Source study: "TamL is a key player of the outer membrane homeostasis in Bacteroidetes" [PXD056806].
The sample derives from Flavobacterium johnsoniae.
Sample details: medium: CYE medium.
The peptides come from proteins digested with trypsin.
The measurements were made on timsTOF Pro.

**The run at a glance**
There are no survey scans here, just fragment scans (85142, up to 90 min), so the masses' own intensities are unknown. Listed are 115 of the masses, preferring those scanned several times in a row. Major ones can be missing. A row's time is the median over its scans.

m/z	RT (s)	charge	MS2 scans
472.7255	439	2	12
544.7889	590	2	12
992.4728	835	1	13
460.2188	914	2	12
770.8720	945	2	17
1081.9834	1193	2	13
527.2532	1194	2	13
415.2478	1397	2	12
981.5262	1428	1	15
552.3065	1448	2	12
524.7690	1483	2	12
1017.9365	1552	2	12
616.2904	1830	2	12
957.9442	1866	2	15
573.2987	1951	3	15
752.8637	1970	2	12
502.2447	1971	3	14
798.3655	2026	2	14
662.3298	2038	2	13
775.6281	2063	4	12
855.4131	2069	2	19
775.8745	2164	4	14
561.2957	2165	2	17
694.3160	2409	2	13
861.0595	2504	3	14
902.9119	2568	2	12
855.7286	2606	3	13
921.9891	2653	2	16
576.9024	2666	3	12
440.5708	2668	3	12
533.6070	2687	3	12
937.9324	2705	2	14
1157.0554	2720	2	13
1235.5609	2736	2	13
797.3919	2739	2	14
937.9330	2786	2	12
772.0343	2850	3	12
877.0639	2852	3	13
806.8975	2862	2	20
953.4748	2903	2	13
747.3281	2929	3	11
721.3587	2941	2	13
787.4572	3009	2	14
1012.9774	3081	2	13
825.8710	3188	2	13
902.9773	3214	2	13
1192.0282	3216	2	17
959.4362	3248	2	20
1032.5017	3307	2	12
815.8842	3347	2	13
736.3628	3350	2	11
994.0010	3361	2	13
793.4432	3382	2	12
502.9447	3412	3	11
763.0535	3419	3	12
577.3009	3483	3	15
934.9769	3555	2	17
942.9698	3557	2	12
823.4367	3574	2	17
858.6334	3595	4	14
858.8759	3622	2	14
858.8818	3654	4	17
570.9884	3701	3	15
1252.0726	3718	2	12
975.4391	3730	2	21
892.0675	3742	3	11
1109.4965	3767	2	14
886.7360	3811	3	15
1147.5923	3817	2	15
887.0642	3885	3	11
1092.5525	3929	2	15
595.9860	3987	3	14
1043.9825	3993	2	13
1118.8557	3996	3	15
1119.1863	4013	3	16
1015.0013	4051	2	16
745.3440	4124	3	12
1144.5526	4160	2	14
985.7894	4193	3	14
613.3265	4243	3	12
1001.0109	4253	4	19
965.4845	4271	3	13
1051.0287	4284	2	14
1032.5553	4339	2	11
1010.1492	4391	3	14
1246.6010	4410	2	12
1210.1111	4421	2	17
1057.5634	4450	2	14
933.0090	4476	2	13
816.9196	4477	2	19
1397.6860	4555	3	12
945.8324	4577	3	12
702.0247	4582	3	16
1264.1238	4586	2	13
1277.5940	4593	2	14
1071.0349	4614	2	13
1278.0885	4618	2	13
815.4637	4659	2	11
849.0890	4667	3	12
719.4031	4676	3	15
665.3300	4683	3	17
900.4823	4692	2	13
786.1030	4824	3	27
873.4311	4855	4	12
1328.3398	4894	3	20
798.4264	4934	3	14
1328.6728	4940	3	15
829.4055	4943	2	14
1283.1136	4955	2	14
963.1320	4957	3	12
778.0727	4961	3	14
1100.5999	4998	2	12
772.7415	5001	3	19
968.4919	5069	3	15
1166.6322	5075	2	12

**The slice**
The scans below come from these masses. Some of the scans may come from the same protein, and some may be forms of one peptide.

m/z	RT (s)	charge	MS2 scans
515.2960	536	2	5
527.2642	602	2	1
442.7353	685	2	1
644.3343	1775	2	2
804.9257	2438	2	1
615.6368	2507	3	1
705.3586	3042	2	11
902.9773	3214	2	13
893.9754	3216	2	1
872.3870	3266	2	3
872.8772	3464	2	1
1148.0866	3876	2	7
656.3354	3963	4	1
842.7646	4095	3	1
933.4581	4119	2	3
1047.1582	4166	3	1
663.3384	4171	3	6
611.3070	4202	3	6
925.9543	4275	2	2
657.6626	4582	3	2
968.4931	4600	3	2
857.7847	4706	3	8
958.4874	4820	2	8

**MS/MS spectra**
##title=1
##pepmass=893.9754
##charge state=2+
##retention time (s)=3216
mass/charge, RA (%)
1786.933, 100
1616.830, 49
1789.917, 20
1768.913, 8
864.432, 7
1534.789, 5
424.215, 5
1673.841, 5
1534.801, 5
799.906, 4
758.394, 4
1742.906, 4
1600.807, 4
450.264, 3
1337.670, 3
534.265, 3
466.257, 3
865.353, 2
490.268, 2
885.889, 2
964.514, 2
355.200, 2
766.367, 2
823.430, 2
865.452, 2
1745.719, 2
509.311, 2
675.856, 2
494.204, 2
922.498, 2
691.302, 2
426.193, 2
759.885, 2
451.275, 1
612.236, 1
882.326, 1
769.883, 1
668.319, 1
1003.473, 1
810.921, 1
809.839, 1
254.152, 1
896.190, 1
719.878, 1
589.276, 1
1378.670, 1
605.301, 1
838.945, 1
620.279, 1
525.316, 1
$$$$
Candidate sequences:
1. IGT(-h2o)PVGSQTVVDANGYVK, probability 0.45
2. IGTPVGSQT(-h2o)VVDANGYVK, probability 0.20
3. IGTPVGS(-h2o)QTVVDANGYVK, probability 0.10
Positional isomers that this scan does not fully resolve.
Protein: RagB/SusD domain protein (Fjoh_4815, A5FAF6), if the peptide is right
Matched peaks, assuming the first:
254.152 → b3
450.264 → b5
466.257 → y4
758.394 → y15-H2O^2+
766.367 → y7
799.906 → y16-H2O^2+
823.430 → b9
865.452 → y8
922.498 → b10
964.514 → y9
1337.670 → y13
1378.670 → b15
1616.830 → y16
1673.841 → y17
1786.933 → parent

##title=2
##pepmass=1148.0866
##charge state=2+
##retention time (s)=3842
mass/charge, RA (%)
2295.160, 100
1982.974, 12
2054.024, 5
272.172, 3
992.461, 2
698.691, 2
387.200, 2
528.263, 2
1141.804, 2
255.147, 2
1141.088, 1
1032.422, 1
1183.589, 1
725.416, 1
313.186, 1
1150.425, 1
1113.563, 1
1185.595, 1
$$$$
Candidate sequences:
1. AGIAPLTTDGVN(deam)ASAGGVQINDPR, probability 0.30
2. AGIAPLTTDGVNASAGGVQIN(deam)DPR, probability 0.25
3. AGIAPLTTDGVNASAGGVQ(deam)INDPR, probability 0.10
Positional isomers that this scan does not fully resolve.
Protein: RagB/SusD domain protein (Fjoh_4815, A5FAF6), if the peptide is right
Matched peaks, assuming the first:
255.147 → y2-NH3
272.172 → y2
313.186 → b4
387.200 → y3
725.416 → b8
1113.563 → y11
1982.974 → y20
2054.024 → y21
2295.160 → parent

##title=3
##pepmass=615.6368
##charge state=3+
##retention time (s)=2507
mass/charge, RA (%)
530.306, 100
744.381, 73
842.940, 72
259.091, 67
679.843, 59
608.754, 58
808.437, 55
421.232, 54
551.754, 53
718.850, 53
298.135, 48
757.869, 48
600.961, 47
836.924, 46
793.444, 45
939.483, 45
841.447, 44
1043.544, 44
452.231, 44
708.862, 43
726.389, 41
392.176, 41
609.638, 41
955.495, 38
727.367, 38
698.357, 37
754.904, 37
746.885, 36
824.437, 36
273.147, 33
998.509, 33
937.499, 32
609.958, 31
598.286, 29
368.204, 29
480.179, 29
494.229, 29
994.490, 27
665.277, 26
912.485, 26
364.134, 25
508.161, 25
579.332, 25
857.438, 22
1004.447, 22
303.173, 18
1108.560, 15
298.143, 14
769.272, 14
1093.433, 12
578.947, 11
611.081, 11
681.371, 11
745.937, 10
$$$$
Candidate sequences:
1. GDYLDTN(-nh3)KNPDVNLGAR, probability 0.35
Protein: RagB/SusD domain protein (Fjoh_4815, A5FAF6), if the peptide is right
Matched peaks:
303.173 → y3
421.232 → y8^2+
530.306 → y5
608.754 → b11^2+
609.638 → parent-H2O^3+
609.958 → parent-NH3^3+
665.277 → b6
726.389 → y7-H2O
727.367 → y7-NH3
746.885 → y14-NH3^2+
824.437 → y8-NH3
836.924 → y15^2+
841.447 → y8
937.499 → y9-H2O
955.495 → y9
1004.447 → b9

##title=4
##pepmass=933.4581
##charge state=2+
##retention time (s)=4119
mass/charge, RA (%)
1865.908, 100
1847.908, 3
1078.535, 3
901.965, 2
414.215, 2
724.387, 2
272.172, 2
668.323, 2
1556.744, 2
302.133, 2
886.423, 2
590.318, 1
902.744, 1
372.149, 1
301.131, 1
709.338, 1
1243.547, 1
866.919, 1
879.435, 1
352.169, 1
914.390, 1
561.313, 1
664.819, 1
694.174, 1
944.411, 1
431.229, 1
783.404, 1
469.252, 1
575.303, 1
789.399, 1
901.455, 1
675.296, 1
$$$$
Candidate sequences:
1. HYLM(ox)NIPTNDIDLYK, probability 0.90
Protein: RagB/SusD domain protein (Fjoh_4815, A5FAF6)
Matched peaks:
301.131 → b2
414.215 → b3
664.819 → b11^2+
675.296 → b5
783.404 → y13^2+
1078.535 → y9
1556.744 → b13
1865.908 → parent

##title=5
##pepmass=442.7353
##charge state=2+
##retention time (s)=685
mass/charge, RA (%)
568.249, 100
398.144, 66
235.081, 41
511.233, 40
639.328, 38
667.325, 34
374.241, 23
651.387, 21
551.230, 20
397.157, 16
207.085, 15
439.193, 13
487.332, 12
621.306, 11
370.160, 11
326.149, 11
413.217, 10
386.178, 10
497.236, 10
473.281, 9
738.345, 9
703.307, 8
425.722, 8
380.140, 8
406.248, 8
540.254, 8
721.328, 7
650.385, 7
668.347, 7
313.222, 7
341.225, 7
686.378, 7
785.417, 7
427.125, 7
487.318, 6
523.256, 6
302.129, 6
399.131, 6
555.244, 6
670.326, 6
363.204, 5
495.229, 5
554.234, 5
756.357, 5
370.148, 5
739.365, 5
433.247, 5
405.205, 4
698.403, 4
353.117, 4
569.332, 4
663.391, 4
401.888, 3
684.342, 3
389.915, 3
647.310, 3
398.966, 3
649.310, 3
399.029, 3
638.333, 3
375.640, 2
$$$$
Candidate sequences:
1. N(-nh3)HYIGVAK, probability 0.75
Protein: RagB/SusD domain protein (Fjoh_4815, A5FAF6), if the peptide is right
Matched peaks:
207.085 → a2
235.081 → b2
370.148 → a3
374.241 → y4
380.140 → b3-H2O
398.144 → b3
487.318 → y5
511.233 → b4
540.254 → a5
551.230 → b5-NH3
568.249 → b5
649.310 → b6-H2O
650.385 → y6
667.325 → b6
721.328 → b7-NH3
738.345 → b7

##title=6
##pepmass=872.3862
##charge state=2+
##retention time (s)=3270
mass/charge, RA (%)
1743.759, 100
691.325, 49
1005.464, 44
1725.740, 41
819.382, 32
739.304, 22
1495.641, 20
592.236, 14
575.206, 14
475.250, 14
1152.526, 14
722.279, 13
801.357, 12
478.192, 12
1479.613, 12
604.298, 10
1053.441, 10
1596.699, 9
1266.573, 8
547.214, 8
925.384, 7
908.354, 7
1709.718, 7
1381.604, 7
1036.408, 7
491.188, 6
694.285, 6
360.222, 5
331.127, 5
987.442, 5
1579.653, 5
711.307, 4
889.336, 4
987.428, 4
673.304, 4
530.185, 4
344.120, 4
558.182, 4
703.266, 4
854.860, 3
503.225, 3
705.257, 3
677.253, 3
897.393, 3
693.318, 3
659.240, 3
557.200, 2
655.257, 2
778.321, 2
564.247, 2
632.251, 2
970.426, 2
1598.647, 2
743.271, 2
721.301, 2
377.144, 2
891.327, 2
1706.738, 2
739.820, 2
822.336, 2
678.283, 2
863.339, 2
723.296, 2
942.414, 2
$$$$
Candidate sequences:
1. FTNDNFWQSEDNVK, probability 0.99
Protein: RagB/SusD domain protein (Fjoh_4815, A5FAF6)
Matched peaks:
331.127 → internal TND
344.120 → internal NDN
360.222 → y3
377.144 → internal DNF
475.250 → y4
478.192 → b4
491.188 → internal NDNF
575.206 → b5-NH3
592.236 → b5
604.298 → y5
691.325 → y6
711.307 → a6
722.279 → b6-NH3
739.304 → b6
819.382 → y7
897.393 → a7
908.354 → b7-NH3
925.384 → b7
1005.464 → y8
1036.408 → b8-NH3
1053.441 → b8
1152.526 → y9
1266.573 → y10
1381.604 → y11
1495.641 → y12
1579.653 → b13-H2O
1596.699 → y13
1743.759 → parent

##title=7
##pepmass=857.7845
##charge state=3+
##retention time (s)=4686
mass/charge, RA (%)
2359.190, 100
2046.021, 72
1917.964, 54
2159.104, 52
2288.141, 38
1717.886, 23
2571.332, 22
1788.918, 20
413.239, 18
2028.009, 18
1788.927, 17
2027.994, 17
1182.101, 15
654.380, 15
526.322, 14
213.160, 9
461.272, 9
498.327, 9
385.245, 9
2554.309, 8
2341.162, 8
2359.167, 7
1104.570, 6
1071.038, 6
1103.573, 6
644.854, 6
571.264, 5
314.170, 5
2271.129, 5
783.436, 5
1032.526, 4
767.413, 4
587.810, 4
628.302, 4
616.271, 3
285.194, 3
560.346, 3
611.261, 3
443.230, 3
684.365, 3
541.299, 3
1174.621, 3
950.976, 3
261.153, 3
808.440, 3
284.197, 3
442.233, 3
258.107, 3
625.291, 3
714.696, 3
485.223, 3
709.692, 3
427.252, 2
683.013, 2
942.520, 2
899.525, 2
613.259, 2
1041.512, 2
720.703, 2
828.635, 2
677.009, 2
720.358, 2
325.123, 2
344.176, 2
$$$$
Candidate sequences:
1. VIAELQEAADLMLAADDKNVTVNK, probability 0.99
Protein: RagB/SusD domain protein (Fjoh_4815, A5FAF6)
Matched peaks:
213.160 → b2
258.107 → internal QE
261.153 → y2
284.197 → b3
314.170 → internal IAE
385.245 → a4
413.239 → b4
427.252 → internal IAEL
442.233 → internal AELQ
461.272 → y4
498.327 → a5
526.322 → b5
560.346 → y5
587.810 → y11^2+
654.380 → b6
783.436 → b7
950.976 → y18-NH3^2+
1032.526 → y9
1071.038 → y20-H2O^2+
1103.573 → y10
1104.570 → y10 13C
1174.621 → y11
1717.886 → y16
1788.918 → y17
1917.964 → y18
2028.009 → y19-H2O
2046.021 → y19
2159.104 → y20
2271.129 → y21-NH3
2288.141 → y21
2341.162 → y22-H2O
2359.190 → y22
2571.332 → parent

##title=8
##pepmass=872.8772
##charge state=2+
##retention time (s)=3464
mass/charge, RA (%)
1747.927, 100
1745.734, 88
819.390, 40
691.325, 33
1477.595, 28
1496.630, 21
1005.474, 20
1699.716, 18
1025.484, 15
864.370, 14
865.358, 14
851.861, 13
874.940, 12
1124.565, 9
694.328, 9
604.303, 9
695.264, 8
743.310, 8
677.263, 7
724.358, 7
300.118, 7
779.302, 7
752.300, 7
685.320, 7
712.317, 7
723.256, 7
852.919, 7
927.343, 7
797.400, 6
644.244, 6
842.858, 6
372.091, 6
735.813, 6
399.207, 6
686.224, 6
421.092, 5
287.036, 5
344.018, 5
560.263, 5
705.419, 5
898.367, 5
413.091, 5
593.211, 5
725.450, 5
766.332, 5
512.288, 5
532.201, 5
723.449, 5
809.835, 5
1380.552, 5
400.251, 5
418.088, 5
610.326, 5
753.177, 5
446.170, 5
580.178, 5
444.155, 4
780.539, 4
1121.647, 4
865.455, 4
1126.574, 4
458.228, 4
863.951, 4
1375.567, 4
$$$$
Relative to scan 6, this peptide measures about 0.98 Da heavier. The peaks in common include scan 6's y5, y6, y7 and y8. Shifted by that mass: that scan's b5 to 593.211, y12 to 1496.630.
Candidate sequences:
1. FTN(deam)DNFWQSEDNVK, probability 0.65
2. FTNDN(deam)FWQSEDNVK, probability 0.25
Positional isomers that this scan does not fully resolve.
Protein: RagB/SusD domain protein (Fjoh_4815, A5FAF6)
Matched peaks, assuming the first:
458.228 → y4-NH3
593.211 → b5
604.303 → y5
691.325 → y6
723.256 → b6-NH3
819.390 → y7
864.370 → parent-NH3^2+
1005.474 → y8
1496.630 → y12

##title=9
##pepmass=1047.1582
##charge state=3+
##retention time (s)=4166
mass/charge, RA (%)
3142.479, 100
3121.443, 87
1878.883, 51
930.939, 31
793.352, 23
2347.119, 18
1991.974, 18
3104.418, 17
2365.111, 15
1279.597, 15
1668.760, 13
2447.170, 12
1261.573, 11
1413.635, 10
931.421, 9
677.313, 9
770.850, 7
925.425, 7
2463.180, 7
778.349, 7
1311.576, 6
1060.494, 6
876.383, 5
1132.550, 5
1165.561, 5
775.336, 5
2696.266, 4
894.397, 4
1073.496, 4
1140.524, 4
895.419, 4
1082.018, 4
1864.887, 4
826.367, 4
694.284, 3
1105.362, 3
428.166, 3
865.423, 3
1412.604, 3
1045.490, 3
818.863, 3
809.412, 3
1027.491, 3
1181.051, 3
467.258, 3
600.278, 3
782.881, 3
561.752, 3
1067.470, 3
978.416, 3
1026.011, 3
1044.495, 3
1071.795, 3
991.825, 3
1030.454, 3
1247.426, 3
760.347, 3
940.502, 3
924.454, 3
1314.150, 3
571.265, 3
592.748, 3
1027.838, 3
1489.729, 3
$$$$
Candidate sequences:
1. WAADSYVTTNGLPIQQT(-h2o)GNSQFTGDDTAAK, probability 0.60
2. WAADSYVTT(-h2o)NGLPIQQTGNSQFTGDDTAAK, probability 0.15
3. WAADSYVT(-h2o)TNGLPIQQTGNSQFTGDDTAAK, probability 0.05
Positional isomers that this scan does not fully resolve.
Protein: RagB/SusD domain protein (Fjoh_4815, A5FAF6), if the peptide is right
Matched peaks, assuming the first:
467.258 → internal PIQQ
561.752 → y11-H2O^2+
677.313 → y7
694.284 → b6
760.347 → y8-H2O
775.336 → b7-H2O
778.349 → y8
793.352 → b7
876.383 → b8-H2O
894.397 → b8
925.425 → y9
930.939 → y18^2+
1140.524 → y11
1165.561 → y23-NH3^2+
1261.573 → b12-H2O
1279.597 → b12
1311.576 → y13
1489.729 → b14
2347.119 → y23
2463.180 → b23
2696.266 → y26

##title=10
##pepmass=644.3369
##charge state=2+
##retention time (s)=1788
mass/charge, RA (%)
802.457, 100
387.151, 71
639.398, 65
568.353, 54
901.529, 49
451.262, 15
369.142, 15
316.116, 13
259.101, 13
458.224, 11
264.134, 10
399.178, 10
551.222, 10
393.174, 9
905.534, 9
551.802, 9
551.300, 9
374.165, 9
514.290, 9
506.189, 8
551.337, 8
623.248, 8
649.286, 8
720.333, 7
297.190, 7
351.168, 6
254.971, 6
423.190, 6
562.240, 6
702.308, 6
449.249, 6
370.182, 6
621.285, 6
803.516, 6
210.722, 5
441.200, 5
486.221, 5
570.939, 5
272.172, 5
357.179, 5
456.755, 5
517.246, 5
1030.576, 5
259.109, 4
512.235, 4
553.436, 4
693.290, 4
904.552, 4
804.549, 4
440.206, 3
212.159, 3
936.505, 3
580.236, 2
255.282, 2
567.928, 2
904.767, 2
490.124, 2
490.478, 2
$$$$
Candidate sequences:
1. ADAEVYAPAKPR, probability 0.99
Protein: RagB/SusD domain protein (Fjoh_4815, A5FAF6)
Matched peaks:
272.172 → y2
316.116 → internal DAE
369.142 → b4-H2O
387.151 → b4
451.262 → y8^2+
458.224 → a5
486.221 → b5
551.300 → y10^2+
551.337 → y5-NH3
551.802 → y10^2+ 13C
568.353 → y5
621.285 → a6
639.398 → y6
649.286 → b6
702.308 → b7-H2O
720.333 → b7
802.457 → y7
901.529 → y8
1030.576 → y9

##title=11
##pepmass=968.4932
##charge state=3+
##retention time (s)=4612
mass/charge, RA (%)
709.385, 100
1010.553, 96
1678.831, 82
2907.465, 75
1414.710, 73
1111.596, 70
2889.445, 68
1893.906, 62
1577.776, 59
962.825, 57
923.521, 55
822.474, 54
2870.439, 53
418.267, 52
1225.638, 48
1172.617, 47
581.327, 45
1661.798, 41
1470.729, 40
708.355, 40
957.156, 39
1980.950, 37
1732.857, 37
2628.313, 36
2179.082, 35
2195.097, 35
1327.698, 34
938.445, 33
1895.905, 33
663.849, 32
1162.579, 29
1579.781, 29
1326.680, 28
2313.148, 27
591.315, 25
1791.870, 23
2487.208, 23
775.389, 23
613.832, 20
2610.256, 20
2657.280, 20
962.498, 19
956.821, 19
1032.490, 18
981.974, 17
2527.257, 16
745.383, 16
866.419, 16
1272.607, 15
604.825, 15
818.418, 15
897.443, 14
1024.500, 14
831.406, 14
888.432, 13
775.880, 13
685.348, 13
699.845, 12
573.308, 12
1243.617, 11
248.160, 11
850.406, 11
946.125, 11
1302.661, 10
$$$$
Candidate sequences:
1. YLTNVLMHSLQNYTNTSTIQYGLTK, probability 0.50
2. YLTNVIMHSLQNYTNTSTIQYGLTK, probability 0.50
I/L variants: identical fragment masses.
Protein: RagB/SusD domain protein (Fjoh_4815, A5FAF6)
Matched peaks, assuming the first:
248.160 → y2
418.267 → y4
573.308 → b5-H2O
581.327 → y5
591.315 → b5
663.849 → y12^2+
709.385 → y6
745.383 → y13^2+
818.418 → b7-NH3
822.474 → y7
831.406 → b14-NH3^2+
866.419 → y15^2+
888.432 → b15-NH3^2+
923.521 → y8
938.445 → b16-H2O^2+
962.498 → parent-H2O^3+
962.825 → parent-NH3^3+
981.974 → b17-H2O^2+
1010.553 → y9
1032.490 → b18-H2O^2+
1111.596 → y10
1172.617 → b10
1225.638 → y11
1243.617 → b21^2+
1326.680 → y12
1414.710 → b12
1577.776 → b13
1661.798 → b14-NH3
1678.831 → b14
1893.906 → b16
1980.950 → b17
2195.097 → b19
2313.148 → y20
2610.256 → y23-NH3

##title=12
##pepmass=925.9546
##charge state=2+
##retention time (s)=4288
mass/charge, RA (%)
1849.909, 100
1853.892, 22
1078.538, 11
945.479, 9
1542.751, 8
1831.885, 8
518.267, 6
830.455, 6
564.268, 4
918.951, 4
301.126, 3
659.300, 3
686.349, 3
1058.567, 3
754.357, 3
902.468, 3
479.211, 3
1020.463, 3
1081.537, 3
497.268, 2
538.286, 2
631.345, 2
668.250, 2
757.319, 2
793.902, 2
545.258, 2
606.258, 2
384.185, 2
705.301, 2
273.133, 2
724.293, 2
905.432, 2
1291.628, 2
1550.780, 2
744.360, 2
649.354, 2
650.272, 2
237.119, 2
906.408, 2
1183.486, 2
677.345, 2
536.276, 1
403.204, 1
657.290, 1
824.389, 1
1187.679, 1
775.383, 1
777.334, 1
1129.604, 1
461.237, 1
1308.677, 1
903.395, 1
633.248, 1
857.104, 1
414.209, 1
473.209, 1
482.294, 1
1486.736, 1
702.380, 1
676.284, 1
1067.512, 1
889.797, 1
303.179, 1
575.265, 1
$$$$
Candidate sequences: none found

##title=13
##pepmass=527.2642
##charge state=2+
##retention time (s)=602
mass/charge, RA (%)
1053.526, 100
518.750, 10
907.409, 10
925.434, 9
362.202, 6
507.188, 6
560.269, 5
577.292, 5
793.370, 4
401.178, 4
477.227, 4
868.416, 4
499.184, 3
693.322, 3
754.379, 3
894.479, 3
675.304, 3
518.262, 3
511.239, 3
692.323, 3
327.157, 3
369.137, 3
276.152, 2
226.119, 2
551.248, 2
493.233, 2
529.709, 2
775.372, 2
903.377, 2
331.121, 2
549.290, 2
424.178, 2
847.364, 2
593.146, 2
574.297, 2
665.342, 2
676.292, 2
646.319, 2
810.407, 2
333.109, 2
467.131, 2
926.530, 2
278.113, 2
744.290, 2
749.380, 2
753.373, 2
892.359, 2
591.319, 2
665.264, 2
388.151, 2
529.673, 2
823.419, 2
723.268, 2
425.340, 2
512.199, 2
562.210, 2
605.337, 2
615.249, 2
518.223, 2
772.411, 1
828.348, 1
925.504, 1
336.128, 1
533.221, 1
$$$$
Candidate sequences:
1. KGDYLDTNK, probability 0.99
Protein: RagB/SusD domain protein (Fjoh_4815, A5FAF6)
Matched peaks:
331.121 → internal DTN
362.202 → y3
477.227 → y4
518.262 → parent-H2O^2+
518.750 → parent-NH3^2+
560.269 → b5-NH3
577.292 → b5
675.304 → b6-NH3
692.323 → b6
753.373 → y6
775.372 → b7-H2O
793.370 → b7
907.409 → b8
925.434 → y8

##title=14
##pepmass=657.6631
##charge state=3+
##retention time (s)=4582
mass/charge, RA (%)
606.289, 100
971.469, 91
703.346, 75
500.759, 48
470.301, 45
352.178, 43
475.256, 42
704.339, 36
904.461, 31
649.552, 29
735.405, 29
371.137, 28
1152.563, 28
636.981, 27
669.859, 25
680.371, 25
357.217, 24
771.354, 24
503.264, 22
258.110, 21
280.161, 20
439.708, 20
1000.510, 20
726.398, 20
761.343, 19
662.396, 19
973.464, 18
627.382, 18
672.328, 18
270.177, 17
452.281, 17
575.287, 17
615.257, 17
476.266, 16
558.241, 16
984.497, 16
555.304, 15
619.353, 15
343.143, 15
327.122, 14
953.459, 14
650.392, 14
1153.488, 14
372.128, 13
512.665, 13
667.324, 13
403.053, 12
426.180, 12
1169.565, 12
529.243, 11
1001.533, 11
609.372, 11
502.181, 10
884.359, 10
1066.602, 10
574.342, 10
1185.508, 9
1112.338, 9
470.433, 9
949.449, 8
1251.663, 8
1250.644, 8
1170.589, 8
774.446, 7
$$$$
Candidate sequences:
1. C(cam)N(-nh3)LMLDKIPTVPMAQEK, probability 0.70
Protein: RagB/SusD domain protein (Fjoh_4815, A5FAF6), if the peptide is right
Matched peaks:
258.110 → internal QE
343.143 → a3
352.178 → y6^2+
371.137 → b3
475.256 → y4
500.759 → y9^2+
502.181 → b4
606.289 → y5
615.257 → b5
669.859 → y12-H2O^2+
703.346 → y6
726.398 → y13-H2O^2+
735.405 → y13^2+
953.459 → b8-H2O
971.469 → b8
1000.510 → y9
1152.563 → b10-NH3
1169.565 → b10
1250.644 → b11-H2O

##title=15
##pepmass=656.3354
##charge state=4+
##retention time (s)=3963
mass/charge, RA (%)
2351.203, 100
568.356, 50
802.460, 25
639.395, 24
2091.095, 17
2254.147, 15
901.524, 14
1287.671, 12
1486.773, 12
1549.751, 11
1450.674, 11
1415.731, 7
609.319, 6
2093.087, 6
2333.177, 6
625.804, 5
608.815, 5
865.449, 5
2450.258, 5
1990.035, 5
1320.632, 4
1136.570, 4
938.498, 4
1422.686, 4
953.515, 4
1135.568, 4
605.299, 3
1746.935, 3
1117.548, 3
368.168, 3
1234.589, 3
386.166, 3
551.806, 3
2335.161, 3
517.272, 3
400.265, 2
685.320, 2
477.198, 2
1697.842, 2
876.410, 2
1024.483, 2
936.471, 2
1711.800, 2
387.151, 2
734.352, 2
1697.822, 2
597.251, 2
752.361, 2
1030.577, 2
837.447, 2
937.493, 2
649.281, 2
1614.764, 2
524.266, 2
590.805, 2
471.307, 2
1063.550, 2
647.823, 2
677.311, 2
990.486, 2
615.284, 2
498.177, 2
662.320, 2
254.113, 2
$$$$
Compared with scan 10, this peptide measures about 1334.65 Da heavier. Recurring here: scan 10's y5, y6, y7, y8 and y9.
Candidate sequences:
1. GDVPYTDKFLAQADAEVYAPAKPR, probability 0.99
Protein: RagB/SusD domain protein (Fjoh_4815, A5FAF6)
Matched peaks:
254.113 → b3-H2O
386.166 → internal AQAD
387.151 → internal ADAE
400.265 → y3
471.307 → y4
477.198 → internal PYTD
568.356 → y5
608.815 → y11^2+
609.319 → y11^2+ 13C
615.284 → b6-H2O
639.395 → y6
752.361 → b14-H2O^2+
802.460 → y7
865.449 → y16-NH3^2+
876.410 → b8
901.524 → y8
1030.577 → y9
1136.570 → b10
1287.671 → y12
1415.731 → y13
1486.773 → y14
1746.935 → y16
1990.035 → y18
2091.095 → y19
2254.147 → y20
2333.177 → b22-H2O
2351.203 → y21
2450.258 → y22

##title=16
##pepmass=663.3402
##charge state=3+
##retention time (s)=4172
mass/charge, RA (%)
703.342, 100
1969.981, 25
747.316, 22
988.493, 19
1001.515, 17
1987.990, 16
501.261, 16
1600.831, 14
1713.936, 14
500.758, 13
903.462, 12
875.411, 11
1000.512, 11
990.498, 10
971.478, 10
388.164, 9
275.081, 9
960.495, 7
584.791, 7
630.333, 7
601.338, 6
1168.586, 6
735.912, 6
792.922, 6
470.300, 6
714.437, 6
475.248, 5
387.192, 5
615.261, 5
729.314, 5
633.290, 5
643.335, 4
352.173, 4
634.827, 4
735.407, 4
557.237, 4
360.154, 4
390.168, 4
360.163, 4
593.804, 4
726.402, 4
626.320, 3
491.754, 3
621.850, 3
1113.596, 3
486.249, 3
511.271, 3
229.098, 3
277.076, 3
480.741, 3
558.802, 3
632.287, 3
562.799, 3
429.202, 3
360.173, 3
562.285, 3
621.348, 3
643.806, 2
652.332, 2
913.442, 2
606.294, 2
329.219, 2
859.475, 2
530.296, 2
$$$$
Candidate sequences:
1. C(cam)NLMLDKIPTVPMAQEK, probability 0.99
Protein: RagB/SusD domain protein (Fjoh_4815, A5FAF6)
Matched peaks:
229.098 → internal PM
275.081 → b2
352.173 → y6^2+
360.173 → a3
387.192 → y3-NH3
388.164 → b3
429.202 → b7-H2O^2+
470.300 → internal LDKI
475.248 → y4
491.754 → y9-H2O^2+
500.758 → y9^2+
501.261 → y9^2+ 13C
557.237 → internal PMAQE
584.791 → b10-H2O^2+
593.804 → b10^2+
606.294 → y5
615.261 → b5-NH3
621.348 → y11^2+
621.850 → y11^2+ 13C
632.287 → b5
634.827 → b11-NH3^2+
643.335 → b11^2+
703.342 → y6
726.402 → y13-H2O^2+
729.314 → b6-H2O
735.407 → y13^2+
735.912 → y13^2+ 13C
747.316 → b6
875.411 → b7
903.462 → y8
960.495 → a8
971.478 → b8-NH3
988.493 → b8
1000.512 → y9
1113.596 → y10
1168.586 → b10-H2O
1600.831 → y14
1713.936 → y15
1987.990 → parent

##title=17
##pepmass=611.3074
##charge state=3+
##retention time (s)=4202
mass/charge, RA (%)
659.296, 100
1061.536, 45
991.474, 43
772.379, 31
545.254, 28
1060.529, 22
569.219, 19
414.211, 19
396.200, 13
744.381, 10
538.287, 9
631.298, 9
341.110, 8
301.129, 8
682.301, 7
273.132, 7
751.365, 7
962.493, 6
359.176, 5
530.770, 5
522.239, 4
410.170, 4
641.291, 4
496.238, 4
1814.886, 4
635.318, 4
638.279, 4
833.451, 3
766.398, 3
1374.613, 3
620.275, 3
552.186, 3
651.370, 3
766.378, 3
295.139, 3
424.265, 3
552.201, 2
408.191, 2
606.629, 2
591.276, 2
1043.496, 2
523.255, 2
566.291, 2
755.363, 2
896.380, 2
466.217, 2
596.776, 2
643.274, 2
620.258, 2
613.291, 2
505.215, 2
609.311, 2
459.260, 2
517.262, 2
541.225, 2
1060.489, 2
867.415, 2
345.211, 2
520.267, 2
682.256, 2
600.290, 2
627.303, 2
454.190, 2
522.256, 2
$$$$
Candidate sequences:
1. HYLMNIPT(-h2o)NDIDLYK, probability 0.85
Protein: RagB/SusD domain protein (Fjoh_4815, A5FAF6)
Matched peaks:
273.132 → b4^2+
295.139 → internal PT(-h2o)N
301.129 → b2
359.176 → internal LMN
396.200 → b3-H2O
414.211 → b3
517.262 → a4
522.239 → internal YLMN
522.256 → y9-NH3^2+
523.255 → internal PT(-h2o)NDI
530.770 → y9^2+
538.287 → y4
545.254 → b4
591.276 → b10^2+
631.298 → a5
638.279 → internal PT(-h2o)NDID
641.291 → b5-H2O
651.370 → y5
659.296 → b5
744.381 → a6
766.398 → y6
772.379 → b6
1043.496 → y9-NH3
1060.529 → y9

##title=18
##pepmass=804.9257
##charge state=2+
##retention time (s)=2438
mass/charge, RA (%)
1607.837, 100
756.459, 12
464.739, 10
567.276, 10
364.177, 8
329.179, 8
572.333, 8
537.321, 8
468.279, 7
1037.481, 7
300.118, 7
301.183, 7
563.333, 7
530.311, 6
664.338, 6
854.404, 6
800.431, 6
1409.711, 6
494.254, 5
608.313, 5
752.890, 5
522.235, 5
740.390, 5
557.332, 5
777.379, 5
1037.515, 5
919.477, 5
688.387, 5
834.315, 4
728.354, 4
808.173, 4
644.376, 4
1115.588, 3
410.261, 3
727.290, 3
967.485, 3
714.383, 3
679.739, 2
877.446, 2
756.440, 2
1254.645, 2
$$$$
Candidate sequences:
1. AKTASLAIMNNPSYK, probability 0.90
Protein: RagB/SusD domain protein (Fjoh_4815, A5FAF6)
Matched peaks:
301.183 → b3
494.254 → y4
567.276 → y10-NH3^2+
572.333 → b6
608.313 → y5
756.459 → b8
1037.515 → y9
1115.588 → b11
1409.711 → y13

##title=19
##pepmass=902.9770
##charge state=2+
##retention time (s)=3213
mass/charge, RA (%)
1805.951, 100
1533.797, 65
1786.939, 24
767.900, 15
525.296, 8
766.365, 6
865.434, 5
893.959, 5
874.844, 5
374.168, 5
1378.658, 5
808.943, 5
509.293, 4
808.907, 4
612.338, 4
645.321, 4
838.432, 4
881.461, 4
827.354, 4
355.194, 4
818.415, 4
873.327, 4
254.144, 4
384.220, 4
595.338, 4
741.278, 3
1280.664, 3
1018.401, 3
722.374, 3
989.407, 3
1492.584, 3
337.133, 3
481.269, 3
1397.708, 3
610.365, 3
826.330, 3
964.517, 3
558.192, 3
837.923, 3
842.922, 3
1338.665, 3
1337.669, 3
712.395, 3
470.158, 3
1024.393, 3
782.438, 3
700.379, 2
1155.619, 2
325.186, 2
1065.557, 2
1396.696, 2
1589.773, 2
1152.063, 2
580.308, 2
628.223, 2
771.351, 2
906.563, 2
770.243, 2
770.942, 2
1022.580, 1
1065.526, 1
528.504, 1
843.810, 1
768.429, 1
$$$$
Candidate sequences:
1. IGTPVGSQTVVDANGYVK, probability 0.99
Protein: RagB/SusD domain protein (Fjoh_4815, A5FAF6)
Matched peaks:
355.194 → internal GTPV
374.168 → internal GSQT
525.296 → b6
580.308 → y5
612.338 → b7
722.374 → b8-H2O
766.365 → y7
808.907 → y16-H2O^2+
837.923 → y17-NH3^2+
838.432 → y17-NH3^2+ 13C
865.434 → y8
893.959 → parent-H2O^2+
964.517 → y9
1065.557 → y10
1280.664 → y12
1337.669 → y13
1338.665 → y13 13C
1396.696 → b15
1397.708 → b15 13C
1533.797 → y15

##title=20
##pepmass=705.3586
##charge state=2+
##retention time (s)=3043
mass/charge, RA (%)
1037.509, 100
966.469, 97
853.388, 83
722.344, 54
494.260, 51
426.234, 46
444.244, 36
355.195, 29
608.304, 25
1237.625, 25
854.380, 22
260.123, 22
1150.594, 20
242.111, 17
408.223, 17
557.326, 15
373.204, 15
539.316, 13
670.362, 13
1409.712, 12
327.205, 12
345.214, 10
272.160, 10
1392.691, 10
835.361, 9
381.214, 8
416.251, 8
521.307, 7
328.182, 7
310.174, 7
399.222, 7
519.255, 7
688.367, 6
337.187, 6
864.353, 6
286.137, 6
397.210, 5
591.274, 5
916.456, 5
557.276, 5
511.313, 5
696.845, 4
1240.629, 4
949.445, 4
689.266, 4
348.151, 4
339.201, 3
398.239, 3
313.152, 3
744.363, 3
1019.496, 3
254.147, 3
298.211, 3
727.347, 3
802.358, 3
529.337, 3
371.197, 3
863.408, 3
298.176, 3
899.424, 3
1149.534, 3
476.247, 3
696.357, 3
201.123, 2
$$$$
Relative to scan 18, the neutral mass is about 199.13 Da lighter. Recurring here: that scan's y4, y5 and y9. Shifted by that mass: that scan's b6 to 373.204 (b4 here), b8 to 557.326 (b6 here), b11 to 916.456 (b9 here).
Candidate sequences:
1. TASLAIMNNPSYK, probability 0.99
Protein: RagB/SusD domain protein (Fjoh_4815, A5FAF6)
Matched peaks:
201.123 → internal SL
242.111 → b3-H2O
254.147 → internal ASL-H2O
260.123 → b3
272.160 → internal ASL
298.211 → internal LAI
310.174 → y2
345.214 → a4
355.195 → b4-H2O
373.204 → b4
397.210 → y3
416.251 → a5
426.234 → b5-H2O
444.244 → b5
476.247 → y4-H2O
494.260 → y4
519.255 → y9^2+
529.337 → a6
539.316 → b6-H2O
557.326 → b6
591.274 → y5-NH3
608.304 → y5
670.362 → b7-H2O
688.367 → b7
696.357 → parent-H2O^2+
696.845 → parent-NH3^2+
722.344 → y6
835.361 → y7-H2O
853.388 → y7
899.424 → b9-NH3
916.456 → b9
949.445 → y8-NH3
966.469 → y8
1019.496 → y9-H2O
1037.509 → y9
1150.594 → y10
1237.625 → y11
1409.712 → parent

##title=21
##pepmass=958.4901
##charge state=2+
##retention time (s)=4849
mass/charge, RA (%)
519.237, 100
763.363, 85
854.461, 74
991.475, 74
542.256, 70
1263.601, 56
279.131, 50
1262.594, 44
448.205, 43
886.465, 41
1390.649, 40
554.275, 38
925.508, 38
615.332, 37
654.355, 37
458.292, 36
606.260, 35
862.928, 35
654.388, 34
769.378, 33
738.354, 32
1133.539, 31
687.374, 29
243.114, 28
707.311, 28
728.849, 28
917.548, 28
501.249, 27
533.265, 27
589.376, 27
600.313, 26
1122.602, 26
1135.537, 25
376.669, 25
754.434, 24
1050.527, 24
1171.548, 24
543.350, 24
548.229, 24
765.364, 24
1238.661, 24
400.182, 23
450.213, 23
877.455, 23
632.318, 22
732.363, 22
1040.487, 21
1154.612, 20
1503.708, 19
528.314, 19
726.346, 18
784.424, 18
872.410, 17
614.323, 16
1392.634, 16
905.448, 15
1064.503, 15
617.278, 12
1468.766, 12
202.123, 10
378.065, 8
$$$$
Against scan 7, the neutral mass is about 655.37 Da lighter. Shared peaks include that scan's b6. Moved by the same mass: that scan's y10 to 448.205 (y4 here), y17 to 1133.539 (y11 here), y18 to 1262.594 (y12 here), y19 to 1390.649 (y13 here), y20 to 1503.708 (y14 here).
Candidate sequences:
1. VIAELQEAADLMLAADDK, probability 0.99
Protein: RagB/SusD domain protein (Fjoh_4815, A5FAF6)
Matched peaks:
400.182 → internal QEAA
448.205 → y4
519.237 → y5
614.323 → y6-H2O
632.318 → y6
654.388 → b6
763.363 → y7
854.461 → b8
925.508 → b9
991.475 → y9
1133.539 → y11
1262.594 → y12
1263.601 → y12 13C
1390.649 → y13
1468.766 → b14
1503.708 → y14

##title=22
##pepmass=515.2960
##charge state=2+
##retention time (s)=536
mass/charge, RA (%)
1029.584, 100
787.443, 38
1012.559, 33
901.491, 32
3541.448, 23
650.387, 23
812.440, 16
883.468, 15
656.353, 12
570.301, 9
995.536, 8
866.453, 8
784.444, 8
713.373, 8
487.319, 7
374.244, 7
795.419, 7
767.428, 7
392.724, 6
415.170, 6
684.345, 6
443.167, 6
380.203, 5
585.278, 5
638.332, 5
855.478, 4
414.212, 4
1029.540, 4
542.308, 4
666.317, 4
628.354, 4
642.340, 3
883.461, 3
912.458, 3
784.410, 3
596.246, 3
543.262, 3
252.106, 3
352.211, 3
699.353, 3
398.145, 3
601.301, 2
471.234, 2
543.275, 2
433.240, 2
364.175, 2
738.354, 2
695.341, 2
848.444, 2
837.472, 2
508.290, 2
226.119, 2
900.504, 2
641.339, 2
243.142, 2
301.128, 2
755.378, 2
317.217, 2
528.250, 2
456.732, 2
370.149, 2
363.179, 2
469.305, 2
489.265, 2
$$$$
Candidate sequences:
1. KNHYIGVAK, probability 0.99
Protein: RagB/SusD domain protein (Fjoh_4815, A5FAF6)
Matched peaks:
226.119 → b2-NH3
243.142 → b2
317.217 → y3
352.211 → a3
363.179 → b3-NH3
374.244 → y4
380.203 → b3
414.212 → internal HYI
415.170 → internal NHY
433.240 → b8-H2O^2+
471.234 → internal HYIG
487.319 → y5
543.262 → b4
628.354 → a5
638.332 → b5-H2O
650.387 → y6
656.353 → b5
713.373 → b6
784.444 → a7
787.443 → y7
795.419 → b7-NH3
812.440 → b7
855.478 → a8
866.453 → b8-NH3
883.468 → b8
901.491 → y8
1029.584 → parent

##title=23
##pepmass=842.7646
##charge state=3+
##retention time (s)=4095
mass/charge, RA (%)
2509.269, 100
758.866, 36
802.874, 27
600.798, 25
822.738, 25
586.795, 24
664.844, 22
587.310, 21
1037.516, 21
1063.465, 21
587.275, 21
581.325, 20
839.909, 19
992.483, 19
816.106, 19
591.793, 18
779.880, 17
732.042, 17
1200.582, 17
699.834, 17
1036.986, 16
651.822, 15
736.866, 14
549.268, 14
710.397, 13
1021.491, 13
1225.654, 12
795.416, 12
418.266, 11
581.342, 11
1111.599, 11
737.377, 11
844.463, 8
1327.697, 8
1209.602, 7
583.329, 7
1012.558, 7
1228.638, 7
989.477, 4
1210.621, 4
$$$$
Candidate sequences:
1. NVLMHSLQNYTNTSTIQYGLTK, probability 0.45
2. NVIMHSLQNYTNTSTIQYGLTK, probability 0.45
I/L variants: identical fragment masses.
Protein: RagB/SusD domain protein (Fjoh_4815, A5FAF6)
Matched peaks, assuming the first:
418.266 → y4
581.325 → y5
591.793 → b10-H2O^2+
600.798 → b10^2+
699.834 → b12-NH3^2+
736.866 → y13-NH3^2+
758.866 → b13^2+
795.416 → b7
1037.516 → b9
1111.599 → y10
1200.582 → b10
1225.654 → y11

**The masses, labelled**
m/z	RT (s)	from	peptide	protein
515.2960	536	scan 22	KNHYIGVAK	RagB/SusD domain protein (A5FAF6)
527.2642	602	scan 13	KGDYLDTNK	RagB/SusD domain protein (A5FAF6)
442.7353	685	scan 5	N(-nh3)HYIGVAK (uncertain)	RagB/SusD domain protein (A5FAF6), if the peptide is right
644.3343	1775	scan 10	ADAEVYAPAKPR	RagB/SusD domain protein (A5FAF6)
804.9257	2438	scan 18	AKTASLAIMNNPSYK	RagB/SusD domain protein (A5FAF6)
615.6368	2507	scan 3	GDYLDTN(-nh3)KNPDVNLGAR (only a guess)	RagB/SusD domain protein (A5FAF6), if the peptide is right
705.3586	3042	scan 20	TASLAIMNNPSYK	RagB/SusD domain protein (A5FAF6)
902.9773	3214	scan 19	IGTPVGSQTVVDANGYVK	RagB/SusD domain protein (A5FAF6)
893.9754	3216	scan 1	IGT(-h2o)PVGSQTVVDANGYVK (only a guess)	RagB/SusD domain protein (A5FAF6), if the peptide is right
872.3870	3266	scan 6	FTNDNFWQSEDNVK	RagB/SusD domain protein (A5FAF6)
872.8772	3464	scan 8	FTN(deam)DNFWQSEDNVK (site uncertain)	RagB/SusD domain protein (A5FAF6)
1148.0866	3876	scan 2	AGIAPLTTDGVN(deam)ASAGGVQINDPR (only a guess)	RagB/SusD domain protein (A5FAF6), if the peptide is right
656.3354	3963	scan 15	GDVPYTDKFLAQADAEVYAPAKPR	RagB/SusD domain protein (A5FAF6)
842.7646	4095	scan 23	NVLMHSLQNYTNTSTIQYGLTK (I or L uncertain)	RagB/SusD domain protein (A5FAF6)
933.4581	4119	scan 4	HYLM(ox)NIPTNDIDLYK	RagB/SusD domain protein (A5FAF6)
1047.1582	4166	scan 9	WAADSYVTTNGLPIQQT(-h2o)GNSQFTGDDTAAK (uncertain)	RagB/SusD domain protein (A5FAF6), if the peptide is right
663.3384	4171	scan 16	C(cam)NLMLDKIPTVPMAQEK	RagB/SusD domain protein (A5FAF6)
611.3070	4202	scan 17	HYLMNIPT(-h2o)NDIDLYK	RagB/SusD domain protein (A5FAF6)
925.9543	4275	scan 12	not assigned	-
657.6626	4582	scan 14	C(cam)N(-nh3)LMLDKIPTVPMAQEK (uncertain)	RagB/SusD domain protein (A5FAF6), if the peptide is right
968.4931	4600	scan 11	YLTNVLMHSLQNYTNTSTIQYGLTK (I or L uncertain)	RagB/SusD domain protein (A5FAF6)
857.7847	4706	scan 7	VIAELQEAADLMLAADDKNVTVNK	RagB/SusD domain protein (A5FAF6)
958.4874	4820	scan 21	VIAELQEAADLMLAADDK	RagB/SusD domain protein (A5FAF6)

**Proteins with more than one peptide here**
- Scans 4, 6, 7, 8, 10, 11, 13, 15, 16, 17, 18, 19, 20, 21, 22 and 23: 14 peptides of RagB/SusD domain protein (Fjoh_4815, A5FAF6). These scans cover residues 38-51, 118-143, 158-181, 188-211, 244-258, 284-308, 503-511, 521-538 and 551-565 of its 577 residues. Scans 1, 2, 3, 5, 9 and 14 may belong here too.